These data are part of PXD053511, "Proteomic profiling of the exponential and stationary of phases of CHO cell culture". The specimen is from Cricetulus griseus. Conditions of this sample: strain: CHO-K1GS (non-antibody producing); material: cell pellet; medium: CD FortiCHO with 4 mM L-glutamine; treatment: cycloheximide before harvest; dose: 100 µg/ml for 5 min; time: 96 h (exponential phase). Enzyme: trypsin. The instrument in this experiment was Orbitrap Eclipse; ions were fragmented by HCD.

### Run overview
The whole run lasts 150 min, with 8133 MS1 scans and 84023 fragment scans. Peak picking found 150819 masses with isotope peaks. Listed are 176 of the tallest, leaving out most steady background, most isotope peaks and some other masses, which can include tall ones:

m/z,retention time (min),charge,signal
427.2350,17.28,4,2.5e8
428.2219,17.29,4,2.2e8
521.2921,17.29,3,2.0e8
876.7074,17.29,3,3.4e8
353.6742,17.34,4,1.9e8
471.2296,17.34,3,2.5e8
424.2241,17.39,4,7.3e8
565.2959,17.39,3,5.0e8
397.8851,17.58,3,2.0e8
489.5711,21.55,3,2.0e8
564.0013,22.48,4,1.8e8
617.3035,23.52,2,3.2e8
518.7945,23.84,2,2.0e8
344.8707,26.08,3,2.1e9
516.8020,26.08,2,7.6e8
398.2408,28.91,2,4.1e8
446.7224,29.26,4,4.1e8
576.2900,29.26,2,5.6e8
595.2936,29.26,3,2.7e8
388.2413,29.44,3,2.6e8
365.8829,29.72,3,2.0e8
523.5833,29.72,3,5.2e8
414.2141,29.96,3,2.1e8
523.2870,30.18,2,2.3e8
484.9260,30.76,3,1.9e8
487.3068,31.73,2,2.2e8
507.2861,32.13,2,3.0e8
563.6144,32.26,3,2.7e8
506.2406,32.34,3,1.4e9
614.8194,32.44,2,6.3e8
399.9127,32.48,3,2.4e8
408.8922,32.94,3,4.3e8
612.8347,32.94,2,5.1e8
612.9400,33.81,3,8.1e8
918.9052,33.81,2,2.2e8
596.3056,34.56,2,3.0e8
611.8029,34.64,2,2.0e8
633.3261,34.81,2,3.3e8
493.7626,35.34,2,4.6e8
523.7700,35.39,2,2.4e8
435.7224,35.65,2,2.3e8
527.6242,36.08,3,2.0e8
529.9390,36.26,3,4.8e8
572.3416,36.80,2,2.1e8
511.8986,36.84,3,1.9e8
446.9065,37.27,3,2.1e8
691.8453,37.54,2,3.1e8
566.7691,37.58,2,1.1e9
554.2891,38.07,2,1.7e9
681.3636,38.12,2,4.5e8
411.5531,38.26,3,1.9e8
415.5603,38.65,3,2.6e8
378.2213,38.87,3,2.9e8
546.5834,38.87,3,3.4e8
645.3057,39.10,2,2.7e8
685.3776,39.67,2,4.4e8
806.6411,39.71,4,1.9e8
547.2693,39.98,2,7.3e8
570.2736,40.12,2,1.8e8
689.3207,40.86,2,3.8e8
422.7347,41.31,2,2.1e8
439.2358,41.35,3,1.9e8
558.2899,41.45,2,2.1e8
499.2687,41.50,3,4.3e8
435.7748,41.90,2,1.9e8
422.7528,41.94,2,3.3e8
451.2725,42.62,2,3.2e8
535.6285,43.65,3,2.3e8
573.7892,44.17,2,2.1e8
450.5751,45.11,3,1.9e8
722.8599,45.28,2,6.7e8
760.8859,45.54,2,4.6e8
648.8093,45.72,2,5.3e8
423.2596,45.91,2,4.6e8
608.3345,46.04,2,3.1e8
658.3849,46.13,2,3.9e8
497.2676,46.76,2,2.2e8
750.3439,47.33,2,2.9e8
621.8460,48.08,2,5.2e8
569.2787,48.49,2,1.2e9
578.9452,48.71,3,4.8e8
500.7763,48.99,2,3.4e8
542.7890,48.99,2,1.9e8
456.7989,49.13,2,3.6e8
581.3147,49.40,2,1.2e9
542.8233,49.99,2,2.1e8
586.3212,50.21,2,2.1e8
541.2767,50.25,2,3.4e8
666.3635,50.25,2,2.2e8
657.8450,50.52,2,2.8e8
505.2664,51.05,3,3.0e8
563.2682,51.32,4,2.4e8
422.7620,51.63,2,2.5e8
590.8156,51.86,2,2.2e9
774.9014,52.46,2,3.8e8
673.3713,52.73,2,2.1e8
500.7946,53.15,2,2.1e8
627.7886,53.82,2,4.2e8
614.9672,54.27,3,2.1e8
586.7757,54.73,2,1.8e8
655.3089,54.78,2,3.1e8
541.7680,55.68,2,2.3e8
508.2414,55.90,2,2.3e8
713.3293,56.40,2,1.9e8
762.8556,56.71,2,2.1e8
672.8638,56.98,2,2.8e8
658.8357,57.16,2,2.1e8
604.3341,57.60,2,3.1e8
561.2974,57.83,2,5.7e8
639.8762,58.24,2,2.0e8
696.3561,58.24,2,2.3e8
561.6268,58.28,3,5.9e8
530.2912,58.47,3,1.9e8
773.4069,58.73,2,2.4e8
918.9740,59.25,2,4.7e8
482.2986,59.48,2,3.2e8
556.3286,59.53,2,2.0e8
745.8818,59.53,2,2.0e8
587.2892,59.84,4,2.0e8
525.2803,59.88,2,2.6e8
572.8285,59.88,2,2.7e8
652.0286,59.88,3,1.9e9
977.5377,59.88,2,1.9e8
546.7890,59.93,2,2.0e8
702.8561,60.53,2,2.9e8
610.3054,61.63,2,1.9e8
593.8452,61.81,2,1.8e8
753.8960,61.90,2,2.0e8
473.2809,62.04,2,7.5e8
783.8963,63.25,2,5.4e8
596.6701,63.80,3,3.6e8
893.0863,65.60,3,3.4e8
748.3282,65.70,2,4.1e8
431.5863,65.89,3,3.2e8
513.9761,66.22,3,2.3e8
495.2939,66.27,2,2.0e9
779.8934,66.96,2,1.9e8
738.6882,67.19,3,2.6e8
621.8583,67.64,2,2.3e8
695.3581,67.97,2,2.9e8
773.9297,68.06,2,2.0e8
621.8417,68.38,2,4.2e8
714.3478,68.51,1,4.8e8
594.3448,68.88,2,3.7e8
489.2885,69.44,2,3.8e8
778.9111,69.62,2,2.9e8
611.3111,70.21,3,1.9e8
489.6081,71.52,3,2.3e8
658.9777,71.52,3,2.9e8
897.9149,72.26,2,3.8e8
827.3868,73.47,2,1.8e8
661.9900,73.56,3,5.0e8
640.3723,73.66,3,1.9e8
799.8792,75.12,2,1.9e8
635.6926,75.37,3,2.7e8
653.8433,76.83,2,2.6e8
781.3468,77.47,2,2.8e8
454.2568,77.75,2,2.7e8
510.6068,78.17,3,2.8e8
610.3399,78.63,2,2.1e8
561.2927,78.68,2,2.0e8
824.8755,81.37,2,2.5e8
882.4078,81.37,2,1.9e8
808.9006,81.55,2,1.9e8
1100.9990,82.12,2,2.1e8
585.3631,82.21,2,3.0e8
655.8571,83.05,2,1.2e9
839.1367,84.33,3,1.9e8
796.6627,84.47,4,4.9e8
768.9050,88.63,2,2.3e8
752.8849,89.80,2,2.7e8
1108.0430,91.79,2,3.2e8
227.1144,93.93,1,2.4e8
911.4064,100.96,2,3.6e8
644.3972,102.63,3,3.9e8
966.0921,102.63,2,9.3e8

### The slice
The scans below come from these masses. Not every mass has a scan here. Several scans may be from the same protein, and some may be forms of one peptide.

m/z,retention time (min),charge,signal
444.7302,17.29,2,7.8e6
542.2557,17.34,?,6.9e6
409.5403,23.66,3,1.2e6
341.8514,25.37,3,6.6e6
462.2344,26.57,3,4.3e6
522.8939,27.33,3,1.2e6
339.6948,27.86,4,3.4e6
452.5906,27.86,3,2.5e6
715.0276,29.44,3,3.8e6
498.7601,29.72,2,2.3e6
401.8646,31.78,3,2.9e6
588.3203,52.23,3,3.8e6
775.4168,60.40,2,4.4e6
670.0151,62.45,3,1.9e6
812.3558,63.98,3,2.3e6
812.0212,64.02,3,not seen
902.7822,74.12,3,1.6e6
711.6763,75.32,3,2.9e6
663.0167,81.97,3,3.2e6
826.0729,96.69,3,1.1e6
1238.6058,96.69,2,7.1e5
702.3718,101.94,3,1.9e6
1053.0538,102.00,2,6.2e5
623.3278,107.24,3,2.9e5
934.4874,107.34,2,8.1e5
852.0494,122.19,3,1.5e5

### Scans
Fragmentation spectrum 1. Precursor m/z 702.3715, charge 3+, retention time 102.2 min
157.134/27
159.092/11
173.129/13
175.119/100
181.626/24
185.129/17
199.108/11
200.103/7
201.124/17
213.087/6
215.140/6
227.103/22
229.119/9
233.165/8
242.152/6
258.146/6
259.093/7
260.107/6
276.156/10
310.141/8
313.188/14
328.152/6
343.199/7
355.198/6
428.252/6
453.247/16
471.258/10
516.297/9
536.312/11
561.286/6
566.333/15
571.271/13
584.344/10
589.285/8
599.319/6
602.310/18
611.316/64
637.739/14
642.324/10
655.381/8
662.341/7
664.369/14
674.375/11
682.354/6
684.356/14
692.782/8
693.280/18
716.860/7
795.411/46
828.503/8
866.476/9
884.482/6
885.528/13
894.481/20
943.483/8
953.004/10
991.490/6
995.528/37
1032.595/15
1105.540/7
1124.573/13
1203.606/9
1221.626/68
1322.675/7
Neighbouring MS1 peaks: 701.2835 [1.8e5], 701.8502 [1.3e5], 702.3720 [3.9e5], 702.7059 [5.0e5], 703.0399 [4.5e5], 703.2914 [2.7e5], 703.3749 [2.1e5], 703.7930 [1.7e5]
Fragment ions:
- 276.156: y2
- 536.312: y4
- 664.369: y5
- 795.411: y6
- 894.481: y7
- 995.528: y8
- 1124.573: y9
- 1221.626: y10
- 611.316: y10^2+
- 1322.675: y11
- 185.129: b2
- 313.188: b3
- 471.258: b5
- 584.344: b6
- 655.381: b7
- 884.482: b9
- 258.146: y2-18
- 1203.606: y10-18
- 602.310: y10-18^2+
- 716.860: y12-18^2+
- 453.247: b5-18
- 566.333: b6-18
- 866.476: b9-18
- 157.134: a2
- 173.129: internal-TV-28
- 199.108: internal-TP
- 200.103: internal-AQ
- 201.124: internal-TV
- 215.140: internal-TI
- 227.103: internal-PE
- 242.152: internal-LQ
- 260.107: internal-MQ
- 310.141: internal-TPE-18
- 328.152: internal-TPE
- 343.199: internal-GTIA
Proposed peptide: ALQGTIAQTPETVMQFLEK
Match confidence: 0.99

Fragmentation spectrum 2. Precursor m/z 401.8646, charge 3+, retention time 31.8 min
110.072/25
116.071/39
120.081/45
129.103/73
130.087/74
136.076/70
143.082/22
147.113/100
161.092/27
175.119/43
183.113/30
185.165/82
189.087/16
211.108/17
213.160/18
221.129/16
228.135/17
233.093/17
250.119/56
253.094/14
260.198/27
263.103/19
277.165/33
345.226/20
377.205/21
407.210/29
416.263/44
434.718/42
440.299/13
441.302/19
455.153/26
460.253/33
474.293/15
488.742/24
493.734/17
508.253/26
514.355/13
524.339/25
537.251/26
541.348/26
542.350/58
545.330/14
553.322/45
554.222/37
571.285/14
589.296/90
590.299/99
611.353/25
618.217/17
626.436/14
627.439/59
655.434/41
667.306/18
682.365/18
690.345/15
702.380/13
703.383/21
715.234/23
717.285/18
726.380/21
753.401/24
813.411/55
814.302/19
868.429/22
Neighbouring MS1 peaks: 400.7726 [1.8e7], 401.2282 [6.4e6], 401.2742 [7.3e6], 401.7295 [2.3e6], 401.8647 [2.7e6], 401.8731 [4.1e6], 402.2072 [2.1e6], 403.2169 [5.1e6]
Fragment ions:
- 175.119: y1
- 345.226: y3
- 416.263: y4
- 553.322: y5
- 277.165: y5^2+
- 682.365: y6
- 753.401: y7
- 377.205: y7^2+
- 868.429: y8
- 434.718: y8^2+
- 508.253: y9^2+
- 189.087: b2
- 161.092: a2
- 110.072: immonium H
- 120.081: immonium F
Proposed peptide: STFDAEHAGLR
Match confidence: 0.99
Probably co-isolated: LNYSDHDVIK/3 at m/z 401.87, with y1 147.113, b2 228.135, y2 260.198, y4 474.293, y5 611.353, y6 726.380, y7 813.411

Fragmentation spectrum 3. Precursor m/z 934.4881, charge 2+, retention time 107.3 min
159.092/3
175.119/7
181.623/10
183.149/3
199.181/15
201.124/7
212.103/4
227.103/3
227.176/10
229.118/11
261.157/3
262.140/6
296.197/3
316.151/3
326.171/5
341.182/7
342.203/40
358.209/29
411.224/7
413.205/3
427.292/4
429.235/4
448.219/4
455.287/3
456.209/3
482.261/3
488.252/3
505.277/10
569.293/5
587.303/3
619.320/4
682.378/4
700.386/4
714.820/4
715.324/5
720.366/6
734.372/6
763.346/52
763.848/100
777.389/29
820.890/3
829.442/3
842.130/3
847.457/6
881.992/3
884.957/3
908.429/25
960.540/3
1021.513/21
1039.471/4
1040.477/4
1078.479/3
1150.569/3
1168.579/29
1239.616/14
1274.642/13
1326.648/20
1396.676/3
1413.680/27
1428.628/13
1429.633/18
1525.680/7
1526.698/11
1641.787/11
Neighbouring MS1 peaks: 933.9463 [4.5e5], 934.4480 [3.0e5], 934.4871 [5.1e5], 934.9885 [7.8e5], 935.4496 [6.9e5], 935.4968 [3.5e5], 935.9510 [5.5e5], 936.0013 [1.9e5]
Fragment ions:
- 261.157: y2
- 358.209: y3
- 505.277: y4
- 619.320: y5
- 720.366: y6
- 777.389: y7
- 908.429: y8
- 1021.513: y9
- 1168.579: y10
- 1239.616: y11
- 1326.648: y12
- 1413.680: y13
- 1641.787: y15
- 227.176: b2
- 342.203: b3
- 455.287: b4
- 700.386: b7
- 847.457: b8
- 960.540: b9
- 341.182: y3-17
- 488.252: y4-17
- 1150.569: y10-18
- 682.378: b7-18
- 829.442: b8-18
- 199.181: a2
- 427.292: a4
- 201.124: internal-LS
- 212.103: internal-PN
- 316.151: internal-DLS
- 429.235: internal-LDLS
Proposed peptide: ILDLSSAFLMGTNFPNK
Match confidence: 0.99
Probably co-isolated: LDLPPYESFDELWDK/2 at m/z 933.95, with b2 229.118, y2 262.140, y3 448.219, y8 1039.471, y11 1428.628, y12 1525.680

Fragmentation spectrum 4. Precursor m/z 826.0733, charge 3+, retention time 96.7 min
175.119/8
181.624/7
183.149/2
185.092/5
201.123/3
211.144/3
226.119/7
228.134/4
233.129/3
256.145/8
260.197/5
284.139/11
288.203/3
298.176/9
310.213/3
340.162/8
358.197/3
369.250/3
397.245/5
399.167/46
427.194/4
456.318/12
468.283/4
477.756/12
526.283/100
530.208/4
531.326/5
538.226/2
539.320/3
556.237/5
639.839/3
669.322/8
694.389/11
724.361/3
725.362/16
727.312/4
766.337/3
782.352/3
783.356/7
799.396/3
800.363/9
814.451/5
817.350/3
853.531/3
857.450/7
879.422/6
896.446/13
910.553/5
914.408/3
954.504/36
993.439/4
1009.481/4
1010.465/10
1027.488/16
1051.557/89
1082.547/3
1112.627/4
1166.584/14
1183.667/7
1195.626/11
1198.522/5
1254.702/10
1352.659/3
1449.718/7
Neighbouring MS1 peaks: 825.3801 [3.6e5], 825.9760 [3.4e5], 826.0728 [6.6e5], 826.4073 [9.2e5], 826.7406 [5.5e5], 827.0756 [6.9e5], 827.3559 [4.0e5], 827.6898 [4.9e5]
Fragment ions:
- 175.119: y1
- 288.203: y2
- 531.326: y5
- 694.389: y6
- 857.450: y7
- 954.504: y8
- 477.756: y8^2+
- 1051.557: y9
- 526.283: y9^2+
- 1166.584: y10
- 1352.659: y11
- 1449.718: y12
- 725.362: y12^2+
- 228.134: b2
- 783.356: b7
- 896.446: b8
- 1027.488: b9
- 766.337: b7-17
- 879.422: b8-17
- 1009.481: b9-18
- 1010.465: b9-17
- 226.119: internal-PQ
- 256.145: internal-PW-28
- 284.139: internal-PW
- 340.162: internal-NPQ
- 399.167: internal-PWD
- 427.194: internal-PQNS
- 530.208: internal-MPWD
- 556.237: internal-PQNSE
- 669.322: internal-PQNSEL
Proposed peptide: LNPQNSELMPWDPPYYSGVIR
Match confidence: 0.99
Probably co-isolated: SPLVAAMQHFLPVLK/2 at m/z 825.98, with b2 185.092, y2 260.197, b3 298.176, b4 397.245, y4 456.318, b5 468.283, b6 539.320, y7 853.531, b10 1082.547, y9 1112.627, y10 1183.667, b11 1195.626, y11 1254.702

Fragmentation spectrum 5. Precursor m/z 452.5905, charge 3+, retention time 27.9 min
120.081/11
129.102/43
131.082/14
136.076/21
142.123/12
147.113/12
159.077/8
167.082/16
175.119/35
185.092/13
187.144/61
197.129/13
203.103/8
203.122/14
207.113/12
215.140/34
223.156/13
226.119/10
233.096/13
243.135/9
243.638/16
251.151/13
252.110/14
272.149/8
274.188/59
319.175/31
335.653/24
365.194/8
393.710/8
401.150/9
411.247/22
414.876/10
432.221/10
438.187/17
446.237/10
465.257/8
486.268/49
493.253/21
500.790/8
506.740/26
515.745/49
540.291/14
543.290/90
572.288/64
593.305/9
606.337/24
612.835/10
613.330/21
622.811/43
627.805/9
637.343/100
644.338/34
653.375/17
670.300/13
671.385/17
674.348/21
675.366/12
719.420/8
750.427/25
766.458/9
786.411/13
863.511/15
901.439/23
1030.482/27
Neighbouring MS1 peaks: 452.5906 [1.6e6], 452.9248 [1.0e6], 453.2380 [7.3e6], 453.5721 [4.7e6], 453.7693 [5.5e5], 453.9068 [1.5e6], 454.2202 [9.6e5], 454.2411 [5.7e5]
Fragment ions:
- 175.119: y1
- 274.188: y2
- 411.247: y3
- 540.291: y4
- 637.343: y5
- 319.175: y5^2+
- 750.427: y6
- 863.511: y7
- 500.790: y8^2+
- 493.253: b4
- 606.337: b5
- 719.420: b6
- 612.835: y10-18^2+
- 613.330: y10-17^2+
- 465.257: a4
- 365.194: internal-NHL
Proposed peptide: IQNHLLPEHVR
Match confidence: 0.99
Probably co-isolated: LTIEDDKPAAER/3 at m/z 453.24, with b2 215.140, y4 446.237, y5 543.290, y6 671.385, y7 786.411, y8 901.439, y9 1030.482

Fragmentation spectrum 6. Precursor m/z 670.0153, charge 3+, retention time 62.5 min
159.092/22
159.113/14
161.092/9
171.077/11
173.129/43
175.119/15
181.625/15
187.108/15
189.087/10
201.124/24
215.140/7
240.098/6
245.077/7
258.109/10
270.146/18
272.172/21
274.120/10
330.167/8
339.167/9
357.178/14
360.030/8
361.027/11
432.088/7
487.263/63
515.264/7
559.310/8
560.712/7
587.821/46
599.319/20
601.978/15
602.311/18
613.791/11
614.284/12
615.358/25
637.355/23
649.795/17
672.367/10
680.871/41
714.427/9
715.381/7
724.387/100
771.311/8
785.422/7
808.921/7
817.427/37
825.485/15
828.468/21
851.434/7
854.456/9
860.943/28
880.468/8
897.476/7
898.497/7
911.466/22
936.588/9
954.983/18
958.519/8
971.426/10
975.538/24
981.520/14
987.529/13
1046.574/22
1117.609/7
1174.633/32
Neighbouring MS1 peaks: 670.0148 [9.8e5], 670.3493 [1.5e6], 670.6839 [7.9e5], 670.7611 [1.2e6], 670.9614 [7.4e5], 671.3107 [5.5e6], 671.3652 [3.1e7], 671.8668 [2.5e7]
Fragment ions:
- 175.119: y1
- 487.263: y4
- 615.358: y5
- 714.427: y6
- 828.468: y7
- 975.538: y8
- 1046.574: y9
- 1117.609: y10
- 559.310: y10^2+
- 1174.633: y11
- 587.821: y11^2+
- 637.355: y12^2+
- 680.871: y13^2+
- 724.387: y14^2+
- 817.427: y15^2+
- 860.943: y16^2+
- 911.466: y17^2+
- 954.983: y18^2+
- 187.108: b2
- 958.519: y8-17
- 715.381: y14-18^2+
- 808.921: y15-17^2+
- 270.146: b3-18
- 357.178: b4-18
- 159.113: a2
- 161.092: internal-ST-28
- 171.077: internal-ST-18
- 189.087: internal-ST
- 274.120: internal-SW
- 159.092: immonium W
Proposed peptide: VSTSWSSVGAAFNVKPQSR
Match confidence: 0.99

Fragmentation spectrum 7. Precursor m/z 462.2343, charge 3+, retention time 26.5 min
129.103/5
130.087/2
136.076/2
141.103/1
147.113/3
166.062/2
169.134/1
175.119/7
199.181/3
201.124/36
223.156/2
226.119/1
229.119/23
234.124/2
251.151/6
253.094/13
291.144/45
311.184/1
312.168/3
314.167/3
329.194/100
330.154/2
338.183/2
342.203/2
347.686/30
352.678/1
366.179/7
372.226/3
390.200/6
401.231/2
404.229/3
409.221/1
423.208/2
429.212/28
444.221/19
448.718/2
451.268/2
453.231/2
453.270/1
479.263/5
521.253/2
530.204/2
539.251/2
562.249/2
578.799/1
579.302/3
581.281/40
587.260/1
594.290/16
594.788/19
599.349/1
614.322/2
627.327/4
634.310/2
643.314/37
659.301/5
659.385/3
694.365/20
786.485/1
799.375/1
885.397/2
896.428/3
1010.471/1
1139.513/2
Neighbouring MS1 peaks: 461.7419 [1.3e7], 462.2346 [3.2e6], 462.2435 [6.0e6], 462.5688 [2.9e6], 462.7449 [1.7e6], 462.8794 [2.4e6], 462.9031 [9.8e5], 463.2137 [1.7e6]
Fragment ions:
- 147.113: y1
- 390.200: y4
- 562.249: y6
- 659.301: y7
- 330.154: y7^2+
- 885.397: y9
- 521.253: y10^2+
- 594.788: y11^2+
- 643.314: y12^2+
- 429.212: y12^3+
- 129.103: y1-18
- 130.087: y1-17
- 634.310: y12-18^2+
- 169.134: a2
Proposed peptide: VPFRPEPGDGGEK
Match confidence: 0.99
Probably co-isolated: DIIHDPGR/2 at m/z 461.74, with y1 175.119, b2 229.119, y3 329.194, b3 342.203, y4 444.221, b4 479.263, y5 581.281, b5 594.290, y6 694.365

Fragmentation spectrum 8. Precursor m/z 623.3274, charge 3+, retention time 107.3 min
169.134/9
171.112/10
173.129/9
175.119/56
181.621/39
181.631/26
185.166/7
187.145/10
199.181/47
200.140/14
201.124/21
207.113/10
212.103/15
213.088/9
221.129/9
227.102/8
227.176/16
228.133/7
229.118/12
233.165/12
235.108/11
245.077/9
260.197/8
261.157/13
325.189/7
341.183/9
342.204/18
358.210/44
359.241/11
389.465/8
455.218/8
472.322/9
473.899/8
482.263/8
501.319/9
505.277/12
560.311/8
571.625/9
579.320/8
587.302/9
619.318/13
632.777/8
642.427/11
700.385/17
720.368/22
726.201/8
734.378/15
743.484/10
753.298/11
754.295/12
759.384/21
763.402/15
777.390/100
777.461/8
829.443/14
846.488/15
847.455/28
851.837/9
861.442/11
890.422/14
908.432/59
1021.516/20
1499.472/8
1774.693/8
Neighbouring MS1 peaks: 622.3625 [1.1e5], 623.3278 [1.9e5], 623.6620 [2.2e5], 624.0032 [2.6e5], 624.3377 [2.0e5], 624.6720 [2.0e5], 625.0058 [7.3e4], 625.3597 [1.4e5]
The same neutral mass as scan 3, in a different charge state and at about the same time. Shared peaks include that scan's y2, y3, y4, y5, y6, y7, y8 and y9.
Fragment ions:
- 261.157: y2
- 358.210: y3
- 505.277: y4
- 619.318: y5
- 720.368: y6
- 777.390: y7
- 908.432: y8
- 1021.516: y9
- 227.176: b2
- 342.204: b3
- 700.385: b7
- 847.455: b8
- 341.183: y3-17
- 759.384: y7-18
- 890.422: y8-18
- 829.443: b8-18
- 199.181: a2
- 173.129: internal-LS-28
- 201.124: internal-LS
- 212.103: internal-PN
- 229.118: internal-LD
Proposed peptide: ILDLSSAFLMGTNFPNK
Match confidence: 0.99

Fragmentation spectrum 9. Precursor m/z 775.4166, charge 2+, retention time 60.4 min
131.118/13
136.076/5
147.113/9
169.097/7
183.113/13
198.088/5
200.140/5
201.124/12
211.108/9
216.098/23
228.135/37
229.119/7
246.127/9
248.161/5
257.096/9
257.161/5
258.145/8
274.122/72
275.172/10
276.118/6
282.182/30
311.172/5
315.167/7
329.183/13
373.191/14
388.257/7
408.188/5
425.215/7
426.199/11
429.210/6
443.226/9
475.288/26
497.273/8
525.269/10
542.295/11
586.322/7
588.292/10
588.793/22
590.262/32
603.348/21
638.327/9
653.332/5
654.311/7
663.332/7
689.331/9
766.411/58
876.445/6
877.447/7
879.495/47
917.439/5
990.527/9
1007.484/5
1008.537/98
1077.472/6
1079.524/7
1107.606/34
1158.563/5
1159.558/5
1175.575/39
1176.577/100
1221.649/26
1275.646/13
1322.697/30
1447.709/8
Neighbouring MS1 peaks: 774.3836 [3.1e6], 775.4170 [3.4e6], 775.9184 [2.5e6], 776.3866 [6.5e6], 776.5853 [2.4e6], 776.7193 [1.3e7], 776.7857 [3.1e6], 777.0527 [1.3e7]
Fragment ions:
- 147.113: y1
- 275.172: y2
- 388.257: y3
- 475.288: y4
- 603.348: y5
- 766.411: y6
- 879.495: y7
- 1008.537: y8
- 1107.606: y9
- 1221.649: y10
- 1322.697: y11
- 228.135: b2
- 329.183: b3
- 443.226: b4
- 542.295: b5
- 257.161: y2-18
- 258.145: y2-17
- 586.322: y5-17
- 990.527: y8-18
- 211.108: b2-17
- 311.172: b3-18
- 425.215: b4-18
- 426.199: b4-17
- 525.269: b5-17
- 653.332: b6-18
- 654.311: b6-17
- 200.140: a2
- 183.113: internal-SL-18
- 198.088: internal-NT-18
- 201.124: internal-SL
- 216.098: internal-NT
- 229.119: internal-VE
- 315.167: internal-TNV
- 429.210: internal-NTNV
- 136.076: immonium Y
Proposed peptide: LNTNVELYQSLQK
Match confidence: 0.99
Probably co-isolated: LC[Carbamidomethyl]VPAMNVNDSVTK/2 at m/z 774.38, with y2 248.161, b2 274.122, b3 373.191, y6 663.332, y8 876.445, y9 1007.484, y11 1175.575

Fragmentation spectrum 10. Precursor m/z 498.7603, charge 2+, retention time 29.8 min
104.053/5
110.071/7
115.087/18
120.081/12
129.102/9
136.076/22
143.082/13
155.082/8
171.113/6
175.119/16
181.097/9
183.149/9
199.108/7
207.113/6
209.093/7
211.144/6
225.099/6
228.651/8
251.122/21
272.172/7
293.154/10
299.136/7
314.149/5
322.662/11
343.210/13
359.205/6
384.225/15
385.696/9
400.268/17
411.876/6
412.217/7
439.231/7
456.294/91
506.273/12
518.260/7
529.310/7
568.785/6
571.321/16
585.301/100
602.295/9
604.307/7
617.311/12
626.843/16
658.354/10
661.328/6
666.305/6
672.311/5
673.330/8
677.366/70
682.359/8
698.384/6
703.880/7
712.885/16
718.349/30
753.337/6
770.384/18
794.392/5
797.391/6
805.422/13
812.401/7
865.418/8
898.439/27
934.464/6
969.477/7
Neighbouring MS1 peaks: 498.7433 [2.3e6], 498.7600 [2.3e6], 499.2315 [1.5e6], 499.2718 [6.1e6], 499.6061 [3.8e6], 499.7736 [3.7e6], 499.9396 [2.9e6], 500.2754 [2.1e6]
Fragment ions:
- 175.119: y1
- 272.172: y2
- 359.205: y3
- 585.301: y5
- 293.154: y5^2+
- 698.384: y6
- 299.136: b4
- 412.217: b5
- 384.225: a5
Proposed peptide: SGGPLPESPR
Match confidence: 0.99
Probably co-isolated: GHTSFVNSC[Carbamidomethyl]YPAR/3 at m/z 499.23, with y3 343.210, y4 506.273, y5 666.305, y6 753.337

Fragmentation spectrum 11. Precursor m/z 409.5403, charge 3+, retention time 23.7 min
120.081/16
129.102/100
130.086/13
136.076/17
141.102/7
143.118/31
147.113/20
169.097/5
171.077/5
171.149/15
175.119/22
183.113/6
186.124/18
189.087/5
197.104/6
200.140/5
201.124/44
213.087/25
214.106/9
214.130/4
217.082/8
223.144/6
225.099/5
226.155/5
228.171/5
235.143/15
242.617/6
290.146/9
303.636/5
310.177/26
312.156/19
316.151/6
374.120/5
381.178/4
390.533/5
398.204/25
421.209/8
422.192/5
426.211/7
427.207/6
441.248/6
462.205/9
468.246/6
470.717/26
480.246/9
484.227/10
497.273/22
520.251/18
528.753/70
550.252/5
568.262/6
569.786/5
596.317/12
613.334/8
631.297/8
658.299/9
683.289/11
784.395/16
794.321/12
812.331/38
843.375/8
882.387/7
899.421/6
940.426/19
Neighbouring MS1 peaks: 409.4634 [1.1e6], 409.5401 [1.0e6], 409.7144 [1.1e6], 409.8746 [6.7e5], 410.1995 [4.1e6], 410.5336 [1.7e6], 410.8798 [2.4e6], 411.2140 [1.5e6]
Fragment ions:
- 175.119: y1
- 290.146: y2
- 427.207: y3
- 214.106: y3^2+
- 484.227: y4
- 242.617: y4^2+
- 631.297: y5
- 316.151: y5^2+
- 843.375: y7
- 422.192: y7^2+
- 528.753: y9^2+
- 390.533: y10^3+
- 596.317: b6
- 143.118: a2
- 200.140: a3
- 426.211: internal-GRPD
- 120.081: immonium F
Proposed peptide: GLGRPDFGHDR
Match confidence: 0.99
Probably co-isolated: GKPDVVVKEDEEYK/4 at m/z 409.46, with y1 147.113, b2 186.124, y2 310.177, b4 398.204, b5 497.273, y4 568.262, y5 683.289, y6 812.331, y7 940.426

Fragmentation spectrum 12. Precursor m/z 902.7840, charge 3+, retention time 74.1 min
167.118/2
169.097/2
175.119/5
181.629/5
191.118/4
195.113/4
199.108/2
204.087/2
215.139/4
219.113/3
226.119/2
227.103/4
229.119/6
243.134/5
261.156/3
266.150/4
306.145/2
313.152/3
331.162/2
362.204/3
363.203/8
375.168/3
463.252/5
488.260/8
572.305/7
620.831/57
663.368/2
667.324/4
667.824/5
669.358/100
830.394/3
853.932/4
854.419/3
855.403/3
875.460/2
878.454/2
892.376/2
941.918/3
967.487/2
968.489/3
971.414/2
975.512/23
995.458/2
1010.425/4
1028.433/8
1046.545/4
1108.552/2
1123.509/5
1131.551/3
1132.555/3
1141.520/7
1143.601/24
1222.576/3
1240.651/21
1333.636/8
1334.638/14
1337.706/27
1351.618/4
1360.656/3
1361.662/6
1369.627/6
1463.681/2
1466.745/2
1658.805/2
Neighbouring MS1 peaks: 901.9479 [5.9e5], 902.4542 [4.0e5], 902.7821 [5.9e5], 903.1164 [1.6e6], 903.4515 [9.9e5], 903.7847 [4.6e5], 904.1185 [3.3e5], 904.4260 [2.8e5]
Fragment ions:
- 261.156: y2
- 362.204: y3
- 463.252: y4
- 663.368: y6
- 878.454: y8
- 975.512: y9
- 488.260: y9^2+
- 1046.545: y10
- 1143.601: y11
- 572.305: y11^2+
- 1240.651: y12
- 620.831: y12^2+
- 1337.706: y13
- 669.358: y13^2+
- 1466.745: y14
- 219.113: b2
- 306.145: b3
- 971.414: b9
- 1028.433: b10
- 1141.520: b11
- 1369.627: b13
- 375.168: b4-18
- 1010.425: b10-18
- 1123.509: b11-18
- 1222.576: b12-18
- 1351.618: b13-18
- 191.118: a2
- 167.118: internal-PP-28
- 169.097: internal-PA
- 195.113: internal-PP
- 199.108: internal-EP-28
- 215.139: internal-IT
- 227.103: internal-EP
- 229.119: internal-VE
- 266.150: internal-PPA
- 313.152: internal-PSQ
- 363.203: internal-PPPA
Proposed peptide: AFSSFSSEQGLVEPPPAPSQSITTNK
Match confidence: 0.99

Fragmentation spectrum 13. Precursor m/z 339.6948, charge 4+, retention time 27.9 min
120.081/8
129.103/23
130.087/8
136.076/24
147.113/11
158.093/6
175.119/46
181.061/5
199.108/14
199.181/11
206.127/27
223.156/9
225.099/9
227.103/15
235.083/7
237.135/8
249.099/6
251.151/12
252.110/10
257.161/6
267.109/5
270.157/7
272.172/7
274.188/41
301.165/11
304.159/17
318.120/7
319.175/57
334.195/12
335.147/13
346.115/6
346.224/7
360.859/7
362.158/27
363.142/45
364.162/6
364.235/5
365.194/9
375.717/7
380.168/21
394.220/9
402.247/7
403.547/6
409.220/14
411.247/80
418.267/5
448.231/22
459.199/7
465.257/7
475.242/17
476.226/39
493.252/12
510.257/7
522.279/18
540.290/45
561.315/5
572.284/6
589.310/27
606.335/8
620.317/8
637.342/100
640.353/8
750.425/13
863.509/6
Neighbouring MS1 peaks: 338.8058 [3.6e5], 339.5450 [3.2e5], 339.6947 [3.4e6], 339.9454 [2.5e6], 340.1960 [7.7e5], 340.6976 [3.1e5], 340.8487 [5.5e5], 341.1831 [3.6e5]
Same neutral mass as scan 5, in a different charge state and at about the same time. Recurring here: that scan's y1, y2, y3, y4, y5, y5^2+, y6 and y7.
Fragment ions:
- 175.119: y1
- 274.188: y2
- 411.247: y3
- 206.127: y3^2+
- 540.290: y4
- 637.342: y5
- 319.175: y5^2+
- 750.425: y6
- 375.717: y6^2+
- 863.509: y7
- 334.195: y8^3+
- 493.252: b4
- 606.335: b5
- 158.093: y1-17
- 257.161: y2-17
- 394.220: y3-17
- 522.279: y4-18
- 620.317: y5-17
- 475.242: b4-18
- 476.226: b4-17
- 589.310: b5-17
- 465.257: a4
- 199.108: internal-PE-28
- 223.156: internal-HL-28
- 227.103: internal-PE
- 237.135: internal-HV
- 249.099: internal-EH-18
- 251.151: internal-HL
- 252.110: internal-NH
- 267.109: internal-EH
- 364.162: internal-PEH
- 364.235: internal-HLL
- 365.194: internal-NHL
- 380.168: internal-QNH
Proposed peptide: IQNHLLPEHVR
Match confidence: 0.98

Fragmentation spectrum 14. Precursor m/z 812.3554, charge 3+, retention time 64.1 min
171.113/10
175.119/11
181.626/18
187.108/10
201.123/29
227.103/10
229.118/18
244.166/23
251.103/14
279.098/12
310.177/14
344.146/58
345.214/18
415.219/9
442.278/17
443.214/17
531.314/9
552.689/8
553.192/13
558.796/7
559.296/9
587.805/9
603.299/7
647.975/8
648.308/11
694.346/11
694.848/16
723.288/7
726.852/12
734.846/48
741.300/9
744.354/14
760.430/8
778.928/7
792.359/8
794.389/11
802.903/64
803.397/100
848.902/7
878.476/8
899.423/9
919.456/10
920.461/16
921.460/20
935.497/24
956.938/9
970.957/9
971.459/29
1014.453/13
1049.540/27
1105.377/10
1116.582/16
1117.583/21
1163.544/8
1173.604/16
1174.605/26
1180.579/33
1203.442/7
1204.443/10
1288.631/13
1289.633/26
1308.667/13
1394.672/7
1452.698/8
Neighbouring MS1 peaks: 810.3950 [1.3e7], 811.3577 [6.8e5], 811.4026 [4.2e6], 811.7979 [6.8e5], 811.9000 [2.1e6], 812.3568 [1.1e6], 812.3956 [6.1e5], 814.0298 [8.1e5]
Fragment ions:
- 175.119: y1
- 734.846: y13^2+
- 792.359: y14^2+
- 848.902: y15^2+
- 899.423: y16^2+
- 956.938: y17^2+
- 1014.453: y18^2+
- 279.098: b2
- 251.103: a2
Proposed peptide: DYQDDTLDPYSGEDRFSAPSR isolated at M+1
Match confidence: 0.90

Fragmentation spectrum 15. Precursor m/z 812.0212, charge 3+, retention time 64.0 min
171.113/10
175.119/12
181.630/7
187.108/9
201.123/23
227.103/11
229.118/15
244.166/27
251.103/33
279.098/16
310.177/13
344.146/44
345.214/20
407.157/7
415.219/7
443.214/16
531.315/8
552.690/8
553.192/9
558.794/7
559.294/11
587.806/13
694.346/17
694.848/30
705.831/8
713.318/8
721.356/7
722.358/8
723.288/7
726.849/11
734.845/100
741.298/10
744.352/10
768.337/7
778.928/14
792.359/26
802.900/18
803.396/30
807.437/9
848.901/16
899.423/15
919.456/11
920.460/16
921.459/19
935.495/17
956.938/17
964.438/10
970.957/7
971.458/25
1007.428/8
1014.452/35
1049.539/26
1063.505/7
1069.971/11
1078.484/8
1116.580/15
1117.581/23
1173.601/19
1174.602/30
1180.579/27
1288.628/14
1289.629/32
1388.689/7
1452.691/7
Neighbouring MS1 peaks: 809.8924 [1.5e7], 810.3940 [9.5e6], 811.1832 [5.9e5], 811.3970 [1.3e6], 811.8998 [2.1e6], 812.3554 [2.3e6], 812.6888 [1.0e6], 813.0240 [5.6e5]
Fragment ions:
- 175.119: y1
- 734.845: y13^2+
- 792.359: y14^2+
- 848.901: y15^2+
- 899.423: y16^2+
- 956.938: y17^2+
- 1014.452: y18^2+
- 1078.484: y19^2+
- 279.098: b2
- 407.157: b3
- 1069.971: y19-17^2+
- 251.103: a2
Proposed peptide: DYQDDTLDPYSGEDRFSAPSR
Match confidence: 0.90

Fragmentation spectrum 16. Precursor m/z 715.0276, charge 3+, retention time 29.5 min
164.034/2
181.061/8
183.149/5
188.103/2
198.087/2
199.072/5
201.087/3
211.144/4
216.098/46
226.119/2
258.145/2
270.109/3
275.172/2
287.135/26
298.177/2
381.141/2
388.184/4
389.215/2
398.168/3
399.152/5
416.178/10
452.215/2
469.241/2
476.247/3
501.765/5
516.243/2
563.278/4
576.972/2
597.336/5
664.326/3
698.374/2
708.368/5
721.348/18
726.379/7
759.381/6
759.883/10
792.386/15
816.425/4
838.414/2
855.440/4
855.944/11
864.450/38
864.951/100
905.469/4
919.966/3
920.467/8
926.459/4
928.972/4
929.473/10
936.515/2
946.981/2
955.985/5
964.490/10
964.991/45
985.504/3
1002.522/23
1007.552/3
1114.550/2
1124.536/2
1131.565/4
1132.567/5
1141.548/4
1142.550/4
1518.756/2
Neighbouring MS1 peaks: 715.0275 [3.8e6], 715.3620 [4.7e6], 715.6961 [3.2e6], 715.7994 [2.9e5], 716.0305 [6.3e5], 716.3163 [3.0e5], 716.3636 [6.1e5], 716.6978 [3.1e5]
Fragment ions:
- 275.172: y2
- 389.215: y3
- 476.247: y4
- 563.278: y5
- 664.326: y6
- 721.348: y7
- 792.386: y8
- 905.469: y9
- 1002.522: y10
- 501.765: y10^2+
- 1131.565: y11
- 759.381: y15^2+
- 864.450: y17^2+
- 928.972: y18^2+
- 964.490: y19^2+
- 216.098: b2
- 287.135: b3
- 416.178: b4
- 1141.548: b11
- 258.145: y2-17
- 388.184: y8-17^2+
- 985.504: y10-17
- 855.440: y17-18^2+
- 855.944: y17-17^2+
- 919.966: y18-18^2+
- 920.467: y18-17^2+
- 955.985: y19-17^2+
- 198.087: b2-18
- 199.072: b2-17
- 270.109: b3-17
- 398.168: b4-18
- 399.152: b4-17
- 188.103: a2
- 183.149: internal-PL-28
- 201.087: internal-AE
- 211.144: internal-PL
- 298.177: internal-PLS
- 469.241: internal-NKEP
- 597.336: internal-PLSGNK
- 759.883: y15^2+ isotope
- 1132.567: y11 isotope
- 1142.550: b11 isotope
Proposed peptide: SQAEPLSGNKEPLAGTSSNQK
Match confidence: 0.99

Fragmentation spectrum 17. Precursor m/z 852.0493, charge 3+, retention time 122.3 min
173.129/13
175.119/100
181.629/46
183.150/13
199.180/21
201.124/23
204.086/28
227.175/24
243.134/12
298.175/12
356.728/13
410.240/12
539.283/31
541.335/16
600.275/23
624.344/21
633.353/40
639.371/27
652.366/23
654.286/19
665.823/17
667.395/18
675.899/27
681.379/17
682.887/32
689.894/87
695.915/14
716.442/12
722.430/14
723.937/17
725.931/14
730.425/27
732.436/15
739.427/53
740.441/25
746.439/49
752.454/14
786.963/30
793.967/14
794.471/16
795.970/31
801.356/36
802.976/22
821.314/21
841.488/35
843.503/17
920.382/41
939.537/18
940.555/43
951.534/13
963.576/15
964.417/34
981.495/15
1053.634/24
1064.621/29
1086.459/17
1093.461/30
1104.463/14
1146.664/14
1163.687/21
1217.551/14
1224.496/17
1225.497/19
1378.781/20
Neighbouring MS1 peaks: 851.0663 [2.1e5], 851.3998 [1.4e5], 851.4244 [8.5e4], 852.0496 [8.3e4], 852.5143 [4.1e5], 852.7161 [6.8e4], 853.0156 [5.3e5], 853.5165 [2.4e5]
Fragment ions:
- 175.119: y1
- 654.286: y5
- 801.356: y6
- 964.417: y7
- 1093.461: y8
- 1224.496: y9
- 821.314: b7
- 920.382: b8
- 1104.463: b10
- 1217.551: b11
- 1086.459: b10-18
- 298.175: internal-PSI
- 1225.497: y9 isotope
Proposed peptide: C[Carbamidomethyl]PTDFAEVPSILMEYFSNDYR
Match confidence: 0.99

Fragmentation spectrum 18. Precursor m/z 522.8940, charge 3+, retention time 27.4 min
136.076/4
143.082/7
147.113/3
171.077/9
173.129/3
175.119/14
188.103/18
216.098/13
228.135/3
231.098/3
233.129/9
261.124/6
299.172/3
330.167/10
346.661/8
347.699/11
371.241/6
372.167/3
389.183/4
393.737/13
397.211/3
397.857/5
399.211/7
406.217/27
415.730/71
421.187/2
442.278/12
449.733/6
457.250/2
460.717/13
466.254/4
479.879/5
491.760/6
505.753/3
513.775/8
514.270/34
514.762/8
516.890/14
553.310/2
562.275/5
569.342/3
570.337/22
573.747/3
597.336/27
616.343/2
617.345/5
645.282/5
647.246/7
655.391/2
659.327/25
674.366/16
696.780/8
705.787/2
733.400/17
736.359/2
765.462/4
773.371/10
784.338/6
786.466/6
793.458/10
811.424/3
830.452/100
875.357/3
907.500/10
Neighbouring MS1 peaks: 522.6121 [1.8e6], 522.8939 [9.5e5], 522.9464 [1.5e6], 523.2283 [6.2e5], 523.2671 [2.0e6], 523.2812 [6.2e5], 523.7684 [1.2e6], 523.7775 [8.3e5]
Fragment ions:
- 175.119: y1
- 421.187: y3
- 346.661: y5^2+
- 460.717: y7^2+
- 397.857: y9^3+
- 479.879: y11^3+
- 647.246: b5
- 875.357: b7
- 573.747: b9^2+
- 696.780: b11^2+
- 645.282: y10-17^2+
- 516.890: prec-18^3+
Proposed peptide: EMDRDLDRDMDR
Match confidence: 0.90
Probably co-isolated: TERPLPVNPYHSR/3 at m/z 522.61, with b2 231.098, y3 399.211, y4 562.275, b5 597.336, y5 659.327, y6 773.371, b7 793.458, b8 907.500

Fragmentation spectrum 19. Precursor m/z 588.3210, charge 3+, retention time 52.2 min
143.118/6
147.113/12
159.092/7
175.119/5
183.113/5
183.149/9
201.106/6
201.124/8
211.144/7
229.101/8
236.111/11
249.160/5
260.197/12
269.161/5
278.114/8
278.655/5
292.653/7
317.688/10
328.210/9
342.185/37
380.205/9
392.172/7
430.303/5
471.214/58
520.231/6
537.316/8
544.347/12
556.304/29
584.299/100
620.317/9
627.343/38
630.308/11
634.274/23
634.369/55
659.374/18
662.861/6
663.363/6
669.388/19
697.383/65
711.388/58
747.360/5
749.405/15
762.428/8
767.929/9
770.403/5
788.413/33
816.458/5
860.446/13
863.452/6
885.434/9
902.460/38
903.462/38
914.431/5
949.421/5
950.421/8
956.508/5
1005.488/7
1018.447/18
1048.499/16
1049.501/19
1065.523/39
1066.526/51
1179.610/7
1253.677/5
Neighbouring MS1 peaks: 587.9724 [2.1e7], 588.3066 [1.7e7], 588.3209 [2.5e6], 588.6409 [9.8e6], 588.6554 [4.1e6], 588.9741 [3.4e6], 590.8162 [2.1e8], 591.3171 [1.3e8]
Fragment ions:
- 175.119: y1
- 537.316: y5
- 269.161: y5^2+
- 634.369: y6
- 317.688: y6^2+
- 762.428: y7
- 956.508: y9
- 1253.677: y12
- 627.343: y12^2+
- 662.861: y13^2+
- 711.388: y14^2+
- 767.929: y15^2+
- 816.458: y16^2+
- 229.101: b2
- 342.185: b3
- 201.106: a2
- 620.317: internal-PSLGHQ
- 663.363: y13^2+ isotope
Proposed peptide: MPLPAPSLGHQPPPAPR
Match confidence: 0.99
Probably co-isolated: KPC[Carbamidomethyl]PFWSDINQC[Carbamidomethyl]GR/3 at m/z 588.94, with y3 392.172, y4 520.231, b5 630.308, y5 634.274, y6 747.360, y8 949.421, b8 1018.447

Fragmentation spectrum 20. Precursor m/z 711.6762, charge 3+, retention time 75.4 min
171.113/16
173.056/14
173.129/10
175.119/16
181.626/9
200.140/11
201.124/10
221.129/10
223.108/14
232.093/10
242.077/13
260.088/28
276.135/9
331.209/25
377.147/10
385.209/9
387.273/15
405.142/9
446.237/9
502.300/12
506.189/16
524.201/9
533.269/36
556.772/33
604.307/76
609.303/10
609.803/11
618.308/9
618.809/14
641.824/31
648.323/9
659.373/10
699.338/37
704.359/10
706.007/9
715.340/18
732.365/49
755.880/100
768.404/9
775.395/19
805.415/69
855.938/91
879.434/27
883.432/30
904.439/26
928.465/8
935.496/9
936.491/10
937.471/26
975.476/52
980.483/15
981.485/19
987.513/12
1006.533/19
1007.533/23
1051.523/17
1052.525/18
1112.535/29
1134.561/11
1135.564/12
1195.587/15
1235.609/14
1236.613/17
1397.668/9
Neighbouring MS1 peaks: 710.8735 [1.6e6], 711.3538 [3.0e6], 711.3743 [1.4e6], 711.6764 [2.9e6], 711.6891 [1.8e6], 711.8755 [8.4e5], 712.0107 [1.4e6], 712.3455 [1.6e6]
Fragment ions:
- 175.119: y1
- 387.273: y3
- 502.300: y4
- 704.359: y6
- 775.395: y7
- 904.439: y8
- 975.476: y9
- 1112.535: y10
- 556.772: y10^2+
- 641.824: y12^2+
- 1397.668: y13
- 699.338: y13^2+
- 755.880: y14^2+
- 805.415: y15^2+
- 855.938: y16^2+
- 937.471: y17^2+
- 173.056: b2
- 260.088: b3
- 524.201: b5
- 715.340: b14^2+
- 604.307: y11-18^2+
- 928.465: y17-18^2+
- 242.077: b3-18
- 405.142: b4-18
- 506.189: b5-18
- 232.093: a3
- 706.007: prec-17^3+
- 173.129: internal-TV-28
- 201.124: internal-TV
Proposed peptide: DGSYTVIDGLHAEASDDLVR
Match confidence: 0.99
Probably co-isolated: AVVDVHFDPATTFQASDVGR/3 at m/z 711.35, with b2 171.113, y3 331.209, b4 385.209, y4 446.237, y5 533.269, y7 732.365, b7 768.404, y8 879.434, b8 883.432, b9 980.483, b10 1051.523

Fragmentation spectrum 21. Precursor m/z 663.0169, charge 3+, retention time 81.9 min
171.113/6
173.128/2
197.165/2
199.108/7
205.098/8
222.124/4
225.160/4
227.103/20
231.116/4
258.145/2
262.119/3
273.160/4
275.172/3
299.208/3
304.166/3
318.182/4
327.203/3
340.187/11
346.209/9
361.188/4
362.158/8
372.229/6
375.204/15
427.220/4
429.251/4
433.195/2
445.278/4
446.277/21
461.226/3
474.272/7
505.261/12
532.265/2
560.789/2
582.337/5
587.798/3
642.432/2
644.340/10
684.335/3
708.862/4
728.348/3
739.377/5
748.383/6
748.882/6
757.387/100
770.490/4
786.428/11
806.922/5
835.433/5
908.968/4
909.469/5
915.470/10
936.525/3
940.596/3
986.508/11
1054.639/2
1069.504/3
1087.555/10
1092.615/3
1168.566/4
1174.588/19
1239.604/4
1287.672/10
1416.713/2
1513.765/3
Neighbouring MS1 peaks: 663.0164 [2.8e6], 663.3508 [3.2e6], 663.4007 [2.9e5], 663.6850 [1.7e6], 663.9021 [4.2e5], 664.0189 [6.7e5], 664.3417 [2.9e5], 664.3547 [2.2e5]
Fragment ions:
- 275.172: y2
- 346.209: y3
- 445.278: y4
- 582.337: y5
- 786.428: y7
- 915.470: y8
- 986.508: y9
- 1087.555: y10
- 1174.588: y11
- 587.798: y11^2+
- 1287.672: y12
- 644.340: y12^2+
- 1416.713: y13
- 708.862: y13^2+
- 1513.765: y14
- 757.387: y14^2+
- 806.922: y15^2+
- 835.433: y16^2+
- 908.968: y17^2+
- 171.113: b2
- 318.182: b3
- 375.204: b4
- 474.272: b5
- 258.145: y2-17
- 748.383: y14-18^2+
- 446.277: a5
- 199.108: internal-PE-28
- 205.098: internal-FG
- 227.103: internal-PE
- 304.166: internal-FGV
- 340.187: internal-PEL
- 427.220: internal-PELS
- 748.882: y14-18^2+ isotope
- 909.469: y17^2+ isotope
Proposed peptide: GLFGVPELSTAEGFHVAQK
Match confidence: 0.99

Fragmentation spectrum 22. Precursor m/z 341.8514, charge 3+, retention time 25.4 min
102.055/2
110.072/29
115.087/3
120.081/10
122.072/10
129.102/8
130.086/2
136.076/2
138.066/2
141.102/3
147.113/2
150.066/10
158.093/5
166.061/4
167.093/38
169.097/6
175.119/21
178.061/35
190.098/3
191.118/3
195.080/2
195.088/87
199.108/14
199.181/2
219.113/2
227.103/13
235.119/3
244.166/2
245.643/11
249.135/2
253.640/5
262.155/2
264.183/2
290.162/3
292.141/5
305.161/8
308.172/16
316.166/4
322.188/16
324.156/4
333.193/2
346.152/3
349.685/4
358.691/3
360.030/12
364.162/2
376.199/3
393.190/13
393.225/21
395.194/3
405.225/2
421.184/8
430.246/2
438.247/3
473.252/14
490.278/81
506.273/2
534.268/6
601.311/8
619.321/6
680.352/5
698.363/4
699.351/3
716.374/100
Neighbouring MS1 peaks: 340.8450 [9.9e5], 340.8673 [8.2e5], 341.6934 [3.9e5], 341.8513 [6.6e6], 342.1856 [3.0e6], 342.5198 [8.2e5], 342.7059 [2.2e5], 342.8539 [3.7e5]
Fragment ions:
- 175.119: y1
- 322.188: y2
- 393.225: y3
- 490.278: y4
- 245.643: y4^2+
- 619.321: y5
- 716.374: y6
- 358.691: y6^2+
- 308.172: b3
- 405.225: b4
- 534.268: b5
- 316.166: b6^2+
- 158.093: y1-17
- 305.161: y2-17
- 376.199: y3-17
- 473.252: y4-17
- 601.311: y5-18
- 698.363: y6-18
- 699.351: y6-17
- 349.685: y6-18^2+
- 290.162: b3-18
- 506.273: a5
- 141.102: internal-PA-28
- 167.093: internal-GH-28
- 169.097: internal-PA
- 191.118: internal-AF-28
- 195.088: internal-GH
- 199.108: internal-PE-28
- 219.113: internal-AF
- 227.103: internal-PE
- 235.119: internal-HP
- 292.141: internal-GHP
- 324.156: internal-PEP
- 346.152: internal-HPE-18
- 364.162: internal-HPE
- 395.194: internal-PEPA
- 421.184: internal-GHPE
- 102.055: immonium E
- 110.072: immonium H
- 120.081: immonium F
Proposed peptide: IGHPEPAFR
Match confidence: 0.99

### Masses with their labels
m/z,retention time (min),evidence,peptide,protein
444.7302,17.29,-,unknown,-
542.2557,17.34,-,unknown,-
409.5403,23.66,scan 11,GLGRPDFGHDR,YLP motif-containing protein 1 (G3I935)
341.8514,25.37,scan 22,IGHPEPAFR,Mipep
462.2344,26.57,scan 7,VPFRPEPGDGGEK,YLP motif-containing protein 1 (G3I935)
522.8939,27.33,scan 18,EMDRDLDRDMDR,YLP motif-containing protein 1 (G3I935)
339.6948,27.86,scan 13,IQNHLLPEHVR,Mipep
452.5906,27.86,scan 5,IQNHLLPEHVR,Mipep
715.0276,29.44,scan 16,SQAEPLSGNKEPLAGTSSNQK,YLP motif-containing protein 1 (G3I935)
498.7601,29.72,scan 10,SGGPLPESPR,YLP motif-containing protein 1 (G3I935)
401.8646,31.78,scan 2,STFDAEHAGLR,YLP motif-containing protein 1 (G3I935)
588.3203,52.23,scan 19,MPLPAPSLGHQPPPAPR,YLP motif-containing protein 1 (G3I935)
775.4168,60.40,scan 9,LNTNVELYQSLQK,Mipep
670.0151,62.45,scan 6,VSTSWSSVGAAFNVKPQSR,Mipep
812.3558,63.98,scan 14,DYQDDTLDPYSGEDRFSAPSR isolated at M+1,YLP motif-containing protein 1 (G3I935)
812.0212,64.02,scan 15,DYQDDTLDPYSGEDRFSAPSR,YLP motif-containing protein 1 (G3I935)
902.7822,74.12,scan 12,AFSSFSSEQGLVEPPPAPSQSITTNK,YLP motif-containing protein 1 (G3I935)
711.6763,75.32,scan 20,DGSYTVIDGLHAEASDDLVR,Mipep
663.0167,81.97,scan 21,GLFGVPELSTAEGFHVAQK,Mipep
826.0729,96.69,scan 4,LNPQNSELMPWDPPYYSGVIR,Mipep
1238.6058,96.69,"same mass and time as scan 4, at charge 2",LNPQNSELMPWDPPYYSGVIR,Mipep
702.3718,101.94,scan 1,ALQGTIAQTPETVMQFLEK,Mipep
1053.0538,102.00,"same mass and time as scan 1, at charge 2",ALQGTIAQTPETVMQFLEK,Mipep
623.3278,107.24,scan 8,ILDLSSAFLMGTNFPNK,Mipep
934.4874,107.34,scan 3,ILDLSSAFLMGTNFPNK,Mipep
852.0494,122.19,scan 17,C[Carbamidomethyl]PTDFAEVPSILMEYFSNDYR,Mipep

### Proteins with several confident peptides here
- Scans 1, 3, 4, 5, 6, 8, 9, 13, 17, 20, 21 and 22: 10 peptides of Mitochondrial intermediate peptidase (Mipep, G3H8R2). These scans cover residues 41-59, 69-87, 132-140, 157-169, 217-244, 250-269, 310-328, 351-371 and 523-543 of its 718 residues.
- Scans 2, 7, 10, 11, 12, 14, 15, 16, 18 and 19: 9 peptides of YLP motif-containing protein 1 (I79_020077, G3I935). These scans cover residues 541-566, 572-581, 685-705, 981-1004, 1058-1078, 1105-1116, 1496-1506 and 1611-1627 of its 1940 residues.